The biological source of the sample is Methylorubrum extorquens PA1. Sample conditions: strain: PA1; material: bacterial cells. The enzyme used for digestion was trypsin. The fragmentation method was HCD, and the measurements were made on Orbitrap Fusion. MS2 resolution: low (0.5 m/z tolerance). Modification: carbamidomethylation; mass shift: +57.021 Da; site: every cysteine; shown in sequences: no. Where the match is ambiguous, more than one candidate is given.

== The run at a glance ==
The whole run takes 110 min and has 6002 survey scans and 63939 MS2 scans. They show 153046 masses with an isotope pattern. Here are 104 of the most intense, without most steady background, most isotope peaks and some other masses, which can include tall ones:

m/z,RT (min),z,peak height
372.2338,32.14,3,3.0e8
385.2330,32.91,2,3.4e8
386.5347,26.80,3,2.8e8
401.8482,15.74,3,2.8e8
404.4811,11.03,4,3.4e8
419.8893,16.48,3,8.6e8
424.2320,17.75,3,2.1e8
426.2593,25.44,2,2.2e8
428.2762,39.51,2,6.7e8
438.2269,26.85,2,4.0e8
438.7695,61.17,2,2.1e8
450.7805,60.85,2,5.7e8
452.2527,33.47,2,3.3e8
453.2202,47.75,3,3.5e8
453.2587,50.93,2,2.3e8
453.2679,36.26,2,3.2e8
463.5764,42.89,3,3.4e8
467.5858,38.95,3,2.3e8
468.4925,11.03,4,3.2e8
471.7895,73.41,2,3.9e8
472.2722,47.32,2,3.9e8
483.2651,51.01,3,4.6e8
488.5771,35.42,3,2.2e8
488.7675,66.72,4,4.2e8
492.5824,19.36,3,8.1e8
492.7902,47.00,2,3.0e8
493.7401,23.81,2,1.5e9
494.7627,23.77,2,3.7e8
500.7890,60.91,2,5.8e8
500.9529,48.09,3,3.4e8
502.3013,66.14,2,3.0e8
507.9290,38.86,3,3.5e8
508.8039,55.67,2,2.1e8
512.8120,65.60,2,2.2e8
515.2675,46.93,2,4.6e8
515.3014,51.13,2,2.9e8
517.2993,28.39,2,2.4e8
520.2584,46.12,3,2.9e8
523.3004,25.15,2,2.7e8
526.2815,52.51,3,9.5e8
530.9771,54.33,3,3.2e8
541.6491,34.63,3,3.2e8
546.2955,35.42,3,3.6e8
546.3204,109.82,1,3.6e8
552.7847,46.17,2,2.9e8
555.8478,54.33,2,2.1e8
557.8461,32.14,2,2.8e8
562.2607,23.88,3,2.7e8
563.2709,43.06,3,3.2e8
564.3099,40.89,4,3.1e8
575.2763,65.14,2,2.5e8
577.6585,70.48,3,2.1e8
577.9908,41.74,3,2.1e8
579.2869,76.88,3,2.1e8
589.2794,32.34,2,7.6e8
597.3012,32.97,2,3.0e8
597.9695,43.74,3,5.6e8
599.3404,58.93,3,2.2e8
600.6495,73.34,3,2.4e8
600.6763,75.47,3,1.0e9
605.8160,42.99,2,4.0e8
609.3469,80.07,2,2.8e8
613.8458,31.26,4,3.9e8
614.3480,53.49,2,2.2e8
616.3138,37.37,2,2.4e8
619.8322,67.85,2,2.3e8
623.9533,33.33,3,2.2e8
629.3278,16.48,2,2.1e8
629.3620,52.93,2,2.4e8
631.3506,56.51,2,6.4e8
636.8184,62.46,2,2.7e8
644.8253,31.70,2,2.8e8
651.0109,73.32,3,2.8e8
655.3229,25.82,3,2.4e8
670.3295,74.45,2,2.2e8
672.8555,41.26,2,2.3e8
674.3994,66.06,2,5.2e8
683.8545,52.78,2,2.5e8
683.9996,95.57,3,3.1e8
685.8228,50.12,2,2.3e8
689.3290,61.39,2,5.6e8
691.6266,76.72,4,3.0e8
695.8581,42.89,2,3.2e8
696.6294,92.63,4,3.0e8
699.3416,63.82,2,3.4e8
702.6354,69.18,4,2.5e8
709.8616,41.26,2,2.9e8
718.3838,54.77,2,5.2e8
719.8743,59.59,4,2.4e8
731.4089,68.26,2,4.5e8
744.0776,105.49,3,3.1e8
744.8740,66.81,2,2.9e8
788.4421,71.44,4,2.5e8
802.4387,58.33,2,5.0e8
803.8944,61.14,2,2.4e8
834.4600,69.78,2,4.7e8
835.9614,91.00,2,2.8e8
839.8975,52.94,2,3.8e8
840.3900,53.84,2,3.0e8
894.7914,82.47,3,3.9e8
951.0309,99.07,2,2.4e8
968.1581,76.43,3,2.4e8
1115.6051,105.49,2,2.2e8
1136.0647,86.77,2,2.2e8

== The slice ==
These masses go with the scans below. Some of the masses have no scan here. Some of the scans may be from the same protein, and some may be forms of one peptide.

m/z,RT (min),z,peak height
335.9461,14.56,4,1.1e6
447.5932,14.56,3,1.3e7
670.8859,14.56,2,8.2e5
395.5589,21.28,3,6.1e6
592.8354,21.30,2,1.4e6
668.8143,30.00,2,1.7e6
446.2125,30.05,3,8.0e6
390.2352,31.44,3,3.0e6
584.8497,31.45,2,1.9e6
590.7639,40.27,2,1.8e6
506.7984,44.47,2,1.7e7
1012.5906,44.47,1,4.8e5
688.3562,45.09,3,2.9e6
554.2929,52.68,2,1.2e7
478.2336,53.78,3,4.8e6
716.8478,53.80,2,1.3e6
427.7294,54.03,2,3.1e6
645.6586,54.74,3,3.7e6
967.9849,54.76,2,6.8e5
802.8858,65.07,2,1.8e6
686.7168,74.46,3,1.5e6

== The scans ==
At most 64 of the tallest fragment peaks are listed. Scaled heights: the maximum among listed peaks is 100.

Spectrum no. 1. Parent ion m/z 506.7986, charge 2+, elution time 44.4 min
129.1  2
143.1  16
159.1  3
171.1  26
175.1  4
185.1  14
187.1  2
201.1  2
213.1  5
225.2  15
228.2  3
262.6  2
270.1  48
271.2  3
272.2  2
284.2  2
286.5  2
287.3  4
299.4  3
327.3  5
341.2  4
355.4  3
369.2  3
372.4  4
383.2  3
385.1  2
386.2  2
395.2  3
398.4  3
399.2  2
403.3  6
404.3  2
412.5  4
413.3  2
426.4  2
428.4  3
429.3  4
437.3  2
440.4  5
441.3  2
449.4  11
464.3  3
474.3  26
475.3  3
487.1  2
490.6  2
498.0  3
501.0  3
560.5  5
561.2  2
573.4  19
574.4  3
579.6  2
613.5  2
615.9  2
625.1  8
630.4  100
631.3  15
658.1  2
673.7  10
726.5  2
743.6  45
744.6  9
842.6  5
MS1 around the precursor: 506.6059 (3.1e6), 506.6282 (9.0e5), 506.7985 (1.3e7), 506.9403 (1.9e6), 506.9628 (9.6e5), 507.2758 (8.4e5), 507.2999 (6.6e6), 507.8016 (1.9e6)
Leading candidate: GLVLGVANNR
Confidence: 0.99
Protein: Enoyl-[acyl-carrier-protein] reductase [NADH] (Mchl_4661, B7KQ42, Methylorubrum extorquens)
Fragment assignments: y1 = 175.1, y3 = 403.3, y4 = 474.3, y5 = 573.4, y5++ = 287.3, y6 = 630.4, y7 = 743.6, y8 = 842.6, b2 = 171.1, b3 = 270.1, b4 = 383.2, b5 = 440.4, y3-NH3 = 386.2, y7-NH3 = 726.5, a2 = 143.1, a4 = 355.4, y3 isotope = 404.3, b5 isotope = 441.3, y4 isotope = 475.3, y5 isotope = 574.4, y6 isotope = 631.3, y7 isotope = 744.6

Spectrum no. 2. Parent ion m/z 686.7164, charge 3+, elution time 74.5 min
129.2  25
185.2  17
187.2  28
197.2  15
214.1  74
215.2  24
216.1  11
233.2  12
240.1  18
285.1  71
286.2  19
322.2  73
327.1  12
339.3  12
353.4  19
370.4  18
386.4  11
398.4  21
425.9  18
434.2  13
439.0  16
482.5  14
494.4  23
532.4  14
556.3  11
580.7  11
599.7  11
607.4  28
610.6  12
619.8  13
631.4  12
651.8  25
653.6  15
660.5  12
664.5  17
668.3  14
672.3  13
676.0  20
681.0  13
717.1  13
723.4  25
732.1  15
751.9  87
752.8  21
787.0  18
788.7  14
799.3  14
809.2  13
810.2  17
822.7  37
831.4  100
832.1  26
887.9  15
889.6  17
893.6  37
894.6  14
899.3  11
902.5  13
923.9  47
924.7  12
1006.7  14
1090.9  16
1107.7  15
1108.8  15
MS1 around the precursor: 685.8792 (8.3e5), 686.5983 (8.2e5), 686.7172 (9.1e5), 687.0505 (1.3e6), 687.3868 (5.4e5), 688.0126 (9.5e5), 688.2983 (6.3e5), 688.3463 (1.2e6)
Leading candidate: VNAISAGPIKTLAASGIGDFR
Confidence: 0.99
Protein: Enoyl-[acyl-carrier-protein] reductase [NADH] (Mchl_4661, B7KQ42, Methylorubrum extorquens)
Fragment assignments: y2 = 322.2, y4 = 494.4, y5 = 607.4, y6 = 664.5, y8 = 822.7, y9 = 893.6, y10 = 1006.7, y11 = 1107.7, y14++ = 723.4, y15++ = 751.9, y17++ = 831.4, y18++ = 887.9, b2 = 214.1, b3 = 285.1, b4 = 398.4, b6 = 556.3, b2-NH3 = 197.2, precursor-H2O+++ = 681.0, y9 isotope = 894.6

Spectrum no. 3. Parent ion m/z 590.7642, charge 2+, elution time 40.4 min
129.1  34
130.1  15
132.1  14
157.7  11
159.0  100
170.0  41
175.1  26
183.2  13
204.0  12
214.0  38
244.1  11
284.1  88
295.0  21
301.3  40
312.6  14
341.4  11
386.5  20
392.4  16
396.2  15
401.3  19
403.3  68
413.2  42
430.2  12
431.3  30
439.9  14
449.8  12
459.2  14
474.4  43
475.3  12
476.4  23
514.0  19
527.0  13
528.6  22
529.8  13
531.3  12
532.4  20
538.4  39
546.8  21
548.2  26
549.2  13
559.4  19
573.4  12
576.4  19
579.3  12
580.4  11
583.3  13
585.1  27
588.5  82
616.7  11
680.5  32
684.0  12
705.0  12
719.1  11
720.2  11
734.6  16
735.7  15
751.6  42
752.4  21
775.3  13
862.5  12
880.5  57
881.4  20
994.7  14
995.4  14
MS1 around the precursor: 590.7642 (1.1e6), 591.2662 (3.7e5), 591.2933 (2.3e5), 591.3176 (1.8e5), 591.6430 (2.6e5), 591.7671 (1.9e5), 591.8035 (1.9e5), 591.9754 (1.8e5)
Leading candidate: WNEYNAPMR
Confidence: 0.99
Protein: Enoyl-[acyl-carrier-protein] reductase [NADH] (Mchl_4661, B7KQ42, Methylorubrum extorquens)
Fragment assignments: y1 = 175.1, y3 = 403.3, y4 = 474.4, y5 = 588.5, y5++ = 295.0, y6 = 751.6, y7 = 880.5, y8 = 994.7, b2 = 301.3, b3 = 430.2, y7-H2O = 862.5, b3-NH3 = 413.2, b4-NH3 = 576.4, y4 isotope = 475.3, y7 isotope = 881.4

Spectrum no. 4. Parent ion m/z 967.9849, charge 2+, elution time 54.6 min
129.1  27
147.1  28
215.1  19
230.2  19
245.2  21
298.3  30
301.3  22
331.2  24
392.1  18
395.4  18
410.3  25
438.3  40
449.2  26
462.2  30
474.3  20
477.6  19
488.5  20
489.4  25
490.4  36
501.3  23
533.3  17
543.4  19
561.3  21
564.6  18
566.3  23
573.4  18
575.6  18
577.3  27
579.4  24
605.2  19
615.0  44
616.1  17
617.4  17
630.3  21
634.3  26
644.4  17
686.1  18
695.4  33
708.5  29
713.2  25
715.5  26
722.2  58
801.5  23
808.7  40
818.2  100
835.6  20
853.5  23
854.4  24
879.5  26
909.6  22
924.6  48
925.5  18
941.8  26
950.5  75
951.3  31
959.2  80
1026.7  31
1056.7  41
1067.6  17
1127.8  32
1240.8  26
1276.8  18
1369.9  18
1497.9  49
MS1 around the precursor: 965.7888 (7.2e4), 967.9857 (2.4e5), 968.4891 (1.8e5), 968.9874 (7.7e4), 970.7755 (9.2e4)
Leading candidate: SAAAHGAELAFTYQGEALK
Confidence: 0.99
Protein: Enoyl-[acyl-carrier-protein] reductase [NADH] (Mchl_4661, B7KQ42, Methylorubrum extorquens)
Fragment assignments: y1 = 147.1, y3 = 331.2, y7 = 808.7, y8 = 909.6, y9 = 1056.7, y10 = 1127.8, y11 = 1240.8, y12 = 1369.9, y14 = 1497.9, y15++ = 818.2, y18++ = 924.6, b3 = 230.2, b4 = 301.3, b5 = 438.3, b7 = 566.3, b8 = 695.4, b10 = 879.5, b11 = 1026.7, y1-H2O = 129.1, b6-H2O = 477.6, a5 = 410.3, y10++ or b12++ = 564.6, precursor-H2O++ = 959.2

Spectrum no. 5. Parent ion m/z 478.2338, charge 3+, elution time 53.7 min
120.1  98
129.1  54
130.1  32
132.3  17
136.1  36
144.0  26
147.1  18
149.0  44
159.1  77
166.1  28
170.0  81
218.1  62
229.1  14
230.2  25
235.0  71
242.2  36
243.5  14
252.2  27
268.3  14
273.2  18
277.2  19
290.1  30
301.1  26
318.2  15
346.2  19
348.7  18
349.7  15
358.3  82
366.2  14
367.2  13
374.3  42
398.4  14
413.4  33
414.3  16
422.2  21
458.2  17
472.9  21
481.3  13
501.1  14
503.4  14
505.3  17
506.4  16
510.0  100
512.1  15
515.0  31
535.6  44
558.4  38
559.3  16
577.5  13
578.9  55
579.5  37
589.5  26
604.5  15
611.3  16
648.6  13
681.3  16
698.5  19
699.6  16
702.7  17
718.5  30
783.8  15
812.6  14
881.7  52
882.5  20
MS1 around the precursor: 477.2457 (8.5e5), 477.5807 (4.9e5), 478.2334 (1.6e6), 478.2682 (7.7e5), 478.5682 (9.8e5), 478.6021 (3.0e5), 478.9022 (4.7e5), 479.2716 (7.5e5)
Leading candidate: WMPHYNVMGVAK
Confidence: 0.99
Protein: Enoyl-[acyl-carrier-protein] reductase [NADH] (Mchl_4661, B7KQ42, Methylorubrum extorquens)
Fragment assignments: y1 = 147.1, y2 = 218.1, y4 = 374.3, y5 = 505.3, y6 = 604.5, y7 = 718.5, y8 = 881.7, y9++ = 510.0, y10++ = 558.4, b2 = 318.2, b5++ = 358.3, y1-H2O = 129.1, a2 = 290.1, immonium Y = 136.1, immonium W = 159.1, y8 isotope = 882.5

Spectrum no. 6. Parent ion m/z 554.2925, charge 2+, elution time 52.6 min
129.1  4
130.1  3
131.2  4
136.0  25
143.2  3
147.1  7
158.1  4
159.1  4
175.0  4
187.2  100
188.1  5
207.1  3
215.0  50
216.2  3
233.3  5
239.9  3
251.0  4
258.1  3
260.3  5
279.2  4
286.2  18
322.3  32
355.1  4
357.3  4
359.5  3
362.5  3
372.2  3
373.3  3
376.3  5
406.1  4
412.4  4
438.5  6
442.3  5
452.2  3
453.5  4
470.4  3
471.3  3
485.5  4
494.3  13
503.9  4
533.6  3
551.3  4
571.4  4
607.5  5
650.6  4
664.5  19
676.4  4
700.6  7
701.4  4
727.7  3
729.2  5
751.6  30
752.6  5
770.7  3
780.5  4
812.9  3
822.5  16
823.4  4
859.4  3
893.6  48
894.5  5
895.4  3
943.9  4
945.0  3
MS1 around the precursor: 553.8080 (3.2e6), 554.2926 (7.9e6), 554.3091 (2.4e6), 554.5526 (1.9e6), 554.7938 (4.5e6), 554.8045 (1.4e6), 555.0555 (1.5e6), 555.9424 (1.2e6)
Relative to scan 2, the neutral mass is about 950.56 Da lighter. Shared peaks include scan 2's y2, y4, y5, y6, y8 and y9.
Leading candidate: TLAASGIGDFR
Confidence: 0.99
Protein: Enoyl-[acyl-carrier-protein] reductase [NADH] (Mchl_4661, B7KQ42, Methylorubrum extorquens)
Fragment assignments: y2 = 322.3, y4 = 494.3, y5 = 607.5, y6 = 664.5, y7 = 751.6, y8 = 822.5, y9 = 893.6, b2 = 215.0, b3 = 286.2, b4 = 357.3, a2 = 187.2, y7 isotope = 752.6, y8 isotope = 823.4, y9 isotope = 894.5

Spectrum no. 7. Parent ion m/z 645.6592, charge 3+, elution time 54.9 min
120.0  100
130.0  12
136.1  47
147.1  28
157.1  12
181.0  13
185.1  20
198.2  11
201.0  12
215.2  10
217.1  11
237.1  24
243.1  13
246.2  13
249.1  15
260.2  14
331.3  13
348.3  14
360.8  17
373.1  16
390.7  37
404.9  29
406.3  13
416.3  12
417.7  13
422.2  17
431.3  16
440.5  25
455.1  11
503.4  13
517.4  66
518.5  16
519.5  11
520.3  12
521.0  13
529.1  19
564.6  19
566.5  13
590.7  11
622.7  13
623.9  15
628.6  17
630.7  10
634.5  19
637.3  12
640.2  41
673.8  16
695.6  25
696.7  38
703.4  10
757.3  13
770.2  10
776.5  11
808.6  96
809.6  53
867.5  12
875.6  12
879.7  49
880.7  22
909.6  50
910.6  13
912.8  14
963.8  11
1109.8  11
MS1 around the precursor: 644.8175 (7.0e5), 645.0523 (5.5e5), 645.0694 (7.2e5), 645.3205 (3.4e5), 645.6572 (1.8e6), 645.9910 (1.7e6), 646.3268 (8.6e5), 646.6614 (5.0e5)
The same neutral mass as scan 4, in a different charge state and at about the same time. Recurring here: scan 4's b7, b8, b10, y1, y3, y7 and y8.
Leading candidate: SAAAHGAELAFTYQGEALK
Confidence: 0.99
Protein: Enoyl-[acyl-carrier-protein] reductase [NADH] (Mchl_4661, B7KQ42, Methylorubrum extorquens)
Fragment assignments: y1 = 147.1, y2 = 260.2, y3 = 331.3, y5 = 517.4, y7 = 808.6, y8 = 909.6, y9++ = 529.1, b7 = 566.5, b8 = 695.6, b8++ = 348.3, b10 = 879.7, b10++ = 440.5, y6-NH3 = 628.6, b9++ or y7++ = 404.9, y10++ or b12++ = 564.6, b12-H2O or y10-H2O = 1109.8, precursor-H2O+++ = 640.2, immonium F = 120.0, immonium Y = 136.1, y5 isotope = 518.5, y7 isotope = 809.6, b10 isotope = 880.7, y8 isotope = 910.6

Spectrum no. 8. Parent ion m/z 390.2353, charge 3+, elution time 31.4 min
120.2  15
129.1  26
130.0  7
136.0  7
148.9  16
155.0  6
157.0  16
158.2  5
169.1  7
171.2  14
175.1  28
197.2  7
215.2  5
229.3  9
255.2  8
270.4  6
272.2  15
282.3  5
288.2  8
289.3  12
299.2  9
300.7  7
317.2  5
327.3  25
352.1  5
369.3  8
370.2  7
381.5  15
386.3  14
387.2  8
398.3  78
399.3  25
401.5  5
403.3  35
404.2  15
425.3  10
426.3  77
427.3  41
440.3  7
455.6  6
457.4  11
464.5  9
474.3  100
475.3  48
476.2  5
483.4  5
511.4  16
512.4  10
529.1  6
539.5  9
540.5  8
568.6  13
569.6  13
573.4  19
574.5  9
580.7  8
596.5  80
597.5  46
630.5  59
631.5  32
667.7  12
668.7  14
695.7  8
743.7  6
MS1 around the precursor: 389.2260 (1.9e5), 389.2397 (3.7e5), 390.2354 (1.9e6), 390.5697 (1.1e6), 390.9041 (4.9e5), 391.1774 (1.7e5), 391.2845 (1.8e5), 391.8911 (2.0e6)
Compared with scan 1, the neutral mass is about 156.10 Da heavier. Recurring here: that scan's y1, y3, y4, y5 and y6. Shifted by that mass: that scan's b2 to 327.3 (b3 here), b3 to 426.3 (b4 here), b4 to 539.5 (b5 here), b5 to 596.5 (b6 here).
Leading candidate: RGLVLGVANNR
Confidence: 0.99
Protein: Enoyl-[acyl-carrier-protein] reductase [NADH] (Mchl_4661, B7KQ42, Methylorubrum extorquens)
Fragment assignments: y1 = 175.1, y2 = 289.3, y3 = 403.3, y4 = 474.3, y5 = 573.4, y6 = 630.5, b3 = 327.3, b4 = 426.3, b5 = 539.5, b5++ = 270.4, b6 = 596.5, y2-NH3 = 272.2, y3-NH3 = 386.3, b2-NH3 = 197.2, a1 = 129.1, a4 = 398.3, y5 isotope = 574.5, y6 isotope = 631.5

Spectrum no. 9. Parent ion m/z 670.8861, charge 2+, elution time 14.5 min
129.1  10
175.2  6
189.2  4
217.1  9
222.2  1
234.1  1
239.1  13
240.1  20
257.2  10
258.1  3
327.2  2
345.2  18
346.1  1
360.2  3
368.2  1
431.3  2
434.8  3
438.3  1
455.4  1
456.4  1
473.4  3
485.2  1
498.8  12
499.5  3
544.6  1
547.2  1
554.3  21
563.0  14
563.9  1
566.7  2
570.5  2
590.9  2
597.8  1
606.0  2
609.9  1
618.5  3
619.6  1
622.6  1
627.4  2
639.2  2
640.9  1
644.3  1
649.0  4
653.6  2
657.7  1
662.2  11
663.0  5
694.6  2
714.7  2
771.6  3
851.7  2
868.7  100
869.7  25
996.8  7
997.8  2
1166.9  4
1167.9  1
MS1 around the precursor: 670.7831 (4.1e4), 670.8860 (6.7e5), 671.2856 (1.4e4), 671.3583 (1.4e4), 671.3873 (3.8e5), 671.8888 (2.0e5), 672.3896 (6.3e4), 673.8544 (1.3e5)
Leading candidate: SEQKPGGLLAGKR
Confidence: 0.99
Protein: Enoyl-[acyl-carrier-protein] reductase [NADH] (Mchl_4661, B7KQ42, Methylorubrum extorquens)
Fragment assignments: y1 = 175.2, y3 = 360.2, y4 = 431.3, y8 = 771.6, y9 = 868.7, y9++ = 434.8, y10 = 996.8, y10++ = 498.8, y11++ = 563.0, b2 = 217.1, b3 = 345.2, b4 = 473.4, b6 = 627.4, b12 = 1166.9, y12-H2O++ = 618.5, b3-H2O = 327.2, a2 = 189.2, precursor-H2O++ = 662.2, y9 isotope = 869.7, y10 isotope = 997.8, b12 isotope = 1167.9

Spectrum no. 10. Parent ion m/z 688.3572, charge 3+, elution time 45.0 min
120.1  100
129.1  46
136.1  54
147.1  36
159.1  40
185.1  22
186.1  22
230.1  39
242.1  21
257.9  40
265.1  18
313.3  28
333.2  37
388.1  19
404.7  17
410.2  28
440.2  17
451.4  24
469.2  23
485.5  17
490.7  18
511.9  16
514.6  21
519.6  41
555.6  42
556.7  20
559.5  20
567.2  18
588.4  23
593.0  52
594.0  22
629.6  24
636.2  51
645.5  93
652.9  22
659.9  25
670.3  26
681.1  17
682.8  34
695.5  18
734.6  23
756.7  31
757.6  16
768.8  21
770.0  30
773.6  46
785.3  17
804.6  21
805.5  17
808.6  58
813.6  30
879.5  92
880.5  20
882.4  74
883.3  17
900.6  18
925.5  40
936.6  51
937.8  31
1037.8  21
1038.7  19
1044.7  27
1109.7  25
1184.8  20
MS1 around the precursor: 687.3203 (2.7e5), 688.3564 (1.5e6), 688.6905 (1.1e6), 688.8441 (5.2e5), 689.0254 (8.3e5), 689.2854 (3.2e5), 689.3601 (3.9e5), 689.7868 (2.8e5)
Against scan 7, this peptide measures about 128.09 Da heavier. Shared peaks include that scan's b8, b10, b10++ and y1. Moved by the same mass, divided by the ion's charge: scan 7's y5 to 645.5 (y6 here), y7 to 936.6 (y8 here), y8 to 1037.8 (y9 here), y9++ to 593.0 (y10++ here).
Leading candidate: SAAAHGAELAFTYQGEALKK
Confidence: 0.99
Protein: Enoyl-[acyl-carrier-protein] reductase [NADH] (Mchl_4661, B7KQ42, Methylorubrum extorquens)
Fragment assignments: y1 = 147.1, y5 = 588.4, y6 = 645.5, y7 = 773.6, y8 = 936.6, y9 = 1037.8, y9++ = 519.6, y10 = 1184.8, y10++ = 593.0, y14++ = 785.3, y15++ = 813.6, y16++ = 882.4, y18+++ = 636.2, b2 = 159.1, b3 = 230.1, b8 = 695.5, b9 = 808.6, b9++ = 404.7, b10 = 879.5, b10++ = 440.2, y1-H2O = 129.1, y15-H2O++ = 804.6, b12-H2O = 1109.7, b12-H2O++ = 555.6, precursor-H2O+++ = 682.8, immonium F = 120.1, immonium Y = 136.1, b10 isotope = 880.5, y8 isotope = 937.8

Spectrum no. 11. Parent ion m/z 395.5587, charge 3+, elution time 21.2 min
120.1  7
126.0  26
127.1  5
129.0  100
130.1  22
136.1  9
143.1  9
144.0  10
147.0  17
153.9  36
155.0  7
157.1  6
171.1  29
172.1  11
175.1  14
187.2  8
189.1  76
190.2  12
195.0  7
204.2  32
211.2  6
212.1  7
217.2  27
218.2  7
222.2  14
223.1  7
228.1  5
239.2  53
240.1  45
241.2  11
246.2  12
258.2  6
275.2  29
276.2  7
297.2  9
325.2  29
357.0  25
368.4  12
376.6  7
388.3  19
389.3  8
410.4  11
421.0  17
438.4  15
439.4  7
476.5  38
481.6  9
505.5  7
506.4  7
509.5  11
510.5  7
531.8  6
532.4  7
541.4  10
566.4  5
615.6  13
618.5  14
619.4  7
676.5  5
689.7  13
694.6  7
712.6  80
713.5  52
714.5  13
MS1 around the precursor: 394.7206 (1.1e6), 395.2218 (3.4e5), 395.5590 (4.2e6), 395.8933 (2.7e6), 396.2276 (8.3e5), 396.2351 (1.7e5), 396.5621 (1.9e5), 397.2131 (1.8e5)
Compared with scan 9, this peptide measures about 156.10 Da lighter. The peaks in common include that scan's b2. Moved by the same mass, divided by the ion's charge: scan 9's y3 to 204.2 (y2 here), y4 to 275.2 (y3 here), y8 to 615.6 (y7 here), y9 to 712.6 (y8 here), y9++ to 357.0 (y8++ here).
Leading candidate: SEQKPGGLLAGK
Confidence: 0.99
Protein: Enoyl-[acyl-carrier-protein] reductase [NADH] (Mchl_4661, B7KQ42, Methylorubrum extorquens)
Fragment assignments: y1 = 147.0, y2 = 204.2, y3 = 275.2, y4 = 388.3, y7 = 615.6, y8 = 712.6, y8++ = 357.0, y9++ = 421.0, b2 = 217.2, y1-H2O = 129.0, y3-NH3 = 258.2, a2 = 189.1

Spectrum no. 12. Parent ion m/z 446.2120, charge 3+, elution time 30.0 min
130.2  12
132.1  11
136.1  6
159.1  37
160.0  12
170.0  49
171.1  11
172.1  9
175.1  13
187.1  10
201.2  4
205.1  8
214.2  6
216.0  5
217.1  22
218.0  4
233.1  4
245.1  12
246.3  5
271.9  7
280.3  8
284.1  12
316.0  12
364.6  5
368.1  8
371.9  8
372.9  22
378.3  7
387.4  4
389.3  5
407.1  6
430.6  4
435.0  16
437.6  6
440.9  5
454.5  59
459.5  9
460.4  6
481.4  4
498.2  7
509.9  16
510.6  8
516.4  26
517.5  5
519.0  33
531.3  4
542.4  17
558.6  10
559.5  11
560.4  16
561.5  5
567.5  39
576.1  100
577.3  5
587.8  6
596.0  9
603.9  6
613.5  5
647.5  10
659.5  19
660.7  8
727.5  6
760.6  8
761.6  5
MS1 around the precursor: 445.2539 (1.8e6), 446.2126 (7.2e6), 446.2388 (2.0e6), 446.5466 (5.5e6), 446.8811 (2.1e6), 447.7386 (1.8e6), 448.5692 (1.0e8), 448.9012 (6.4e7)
Against scan 3, this peptide measures about 156.10 Da heavier. Recurring here: scan 3's y1. Shifted by that mass, divided by the ion's charge: that scan's y3 to 559.5 (y4 here), y5++ to 372.9 (y6++ here).
Leading candidate: WNEYNAPMRR
Confidence: 0.99
Protein: Enoyl-[acyl-carrier-protein] reductase [NADH] (Mchl_4661, B7KQ42, Methylorubrum extorquens)
Fragment assignments: y1 = 175.1, y4 = 559.5, y4++ = 280.3, y5++ = 316.0, y6++ = 372.9, y7++ = 454.5, y8++ = 519.0, y9++ = 576.1, y8-H2O++ = 509.9, b2-NH3 = 284.1, immonium Y = 136.1, immonium W = 159.1

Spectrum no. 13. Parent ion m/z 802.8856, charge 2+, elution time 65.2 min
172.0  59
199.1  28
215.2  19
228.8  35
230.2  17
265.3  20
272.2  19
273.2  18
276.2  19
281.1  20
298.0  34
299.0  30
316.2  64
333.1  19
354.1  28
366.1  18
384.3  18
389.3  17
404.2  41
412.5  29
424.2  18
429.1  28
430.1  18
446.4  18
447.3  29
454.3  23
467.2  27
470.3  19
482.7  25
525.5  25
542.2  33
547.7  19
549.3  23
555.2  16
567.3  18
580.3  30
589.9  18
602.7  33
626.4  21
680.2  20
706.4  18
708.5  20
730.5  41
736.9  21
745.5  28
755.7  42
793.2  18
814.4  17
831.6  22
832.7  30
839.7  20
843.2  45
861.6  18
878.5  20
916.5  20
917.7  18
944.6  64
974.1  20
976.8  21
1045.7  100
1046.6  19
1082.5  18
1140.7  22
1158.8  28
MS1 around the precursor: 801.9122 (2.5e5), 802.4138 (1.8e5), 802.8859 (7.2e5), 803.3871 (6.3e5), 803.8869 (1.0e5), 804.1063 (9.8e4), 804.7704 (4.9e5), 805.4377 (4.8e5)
Leading candidate: NGGSMLTLTYYGAEK
Confidence: 0.99
Protein: Enoyl-[acyl-carrier-protein] reductase [NADH] (Mchl_4661, B7KQ42, Methylorubrum extorquens)
Fragment assignments: y2 = 276.2, y4 = 404.2, y5 = 567.3, y6 = 730.5, y7 = 831.6, y8 = 944.6, y9 = 1045.7, y10 = 1158.8, b2 = 172.0, b4 = 316.2, b5 = 447.3, y5-H2O = 549.3, y10-H2O = 1140.7, y9 isotope = 1046.6

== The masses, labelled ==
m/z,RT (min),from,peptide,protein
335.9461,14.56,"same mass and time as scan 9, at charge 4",SEQKPGGLLAGKR,Enoyl-[acyl-carrier-protein] reductase [NADH] (B7KQ42)
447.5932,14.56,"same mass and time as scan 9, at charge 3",SEQKPGGLLAGKR,Enoyl-[acyl-carrier-protein] reductase [NADH] (B7KQ42)
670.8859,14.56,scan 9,SEQKPGGLLAGKR,Enoyl-[acyl-carrier-protein] reductase [NADH] (B7KQ42)
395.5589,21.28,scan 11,SEQKPGGLLAGK,Enoyl-[acyl-carrier-protein] reductase [NADH] (B7KQ42)
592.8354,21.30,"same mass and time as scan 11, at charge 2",SEQKPGGLLAGK,Enoyl-[acyl-carrier-protein] reductase [NADH] (B7KQ42)
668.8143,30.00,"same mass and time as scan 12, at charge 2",WNEYNAPMRR,Enoyl-[acyl-carrier-protein] reductase [NADH] (B7KQ42)
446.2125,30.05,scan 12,WNEYNAPMRR,Enoyl-[acyl-carrier-protein] reductase [NADH] (B7KQ42)
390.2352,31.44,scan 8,RGLVLGVANNR,Enoyl-[acyl-carrier-protein] reductase [NADH] (B7KQ42)
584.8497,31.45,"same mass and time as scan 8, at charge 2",RGLVLGVANNR,Enoyl-[acyl-carrier-protein] reductase [NADH] (B7KQ42)
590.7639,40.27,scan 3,WNEYNAPMR,Enoyl-[acyl-carrier-protein] reductase [NADH] (B7KQ42)
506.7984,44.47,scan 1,GLVLGVANNR,Enoyl-[acyl-carrier-protein] reductase [NADH] (B7KQ42)
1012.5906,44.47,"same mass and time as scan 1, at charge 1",GLVLGVANNR,Enoyl-[acyl-carrier-protein] reductase [NADH] (B7KQ42)
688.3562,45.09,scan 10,SAAAHGAELAFTYQGEALKK,Enoyl-[acyl-carrier-protein] reductase [NADH] (B7KQ42)
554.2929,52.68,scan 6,TLAASGIGDFR,Enoyl-[acyl-carrier-protein] reductase [NADH] (B7KQ42)
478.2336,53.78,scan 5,WMPHYNVMGVAK,Enoyl-[acyl-carrier-protein] reductase [NADH] (B7KQ42)
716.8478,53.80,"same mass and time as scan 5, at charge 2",WMPHYNVMGVAK,Enoyl-[acyl-carrier-protein] reductase [NADH] (B7KQ42)
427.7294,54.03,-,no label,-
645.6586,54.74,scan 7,SAAAHGAELAFTYQGEALK,Enoyl-[acyl-carrier-protein] reductase [NADH] (B7KQ42)
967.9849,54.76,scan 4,SAAAHGAELAFTYQGEALK,Enoyl-[acyl-carrier-protein] reductase [NADH] (B7KQ42)
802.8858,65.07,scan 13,NGGSMLTLTYYGAEK,Enoyl-[acyl-carrier-protein] reductase [NADH] (B7KQ42)
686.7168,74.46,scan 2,VNAISAGPIKTLAASGIGDFR,Enoyl-[acyl-carrier-protein] reductase [NADH] (B7KQ42)

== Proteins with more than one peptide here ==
- Scans 1, 2, 3, 4, 5, 6, 7, 8, 9, 10, 11, 12 and 13: 12 peptides of Enoyl-[acyl-carrier-protein] reductase [NADH] (Mchl_4661, B7KQ42, Methylorubrum extorquens). These scans cover residues 2-24, 33-52, 143-169, 190-210 and 215-224 of its 275 residues.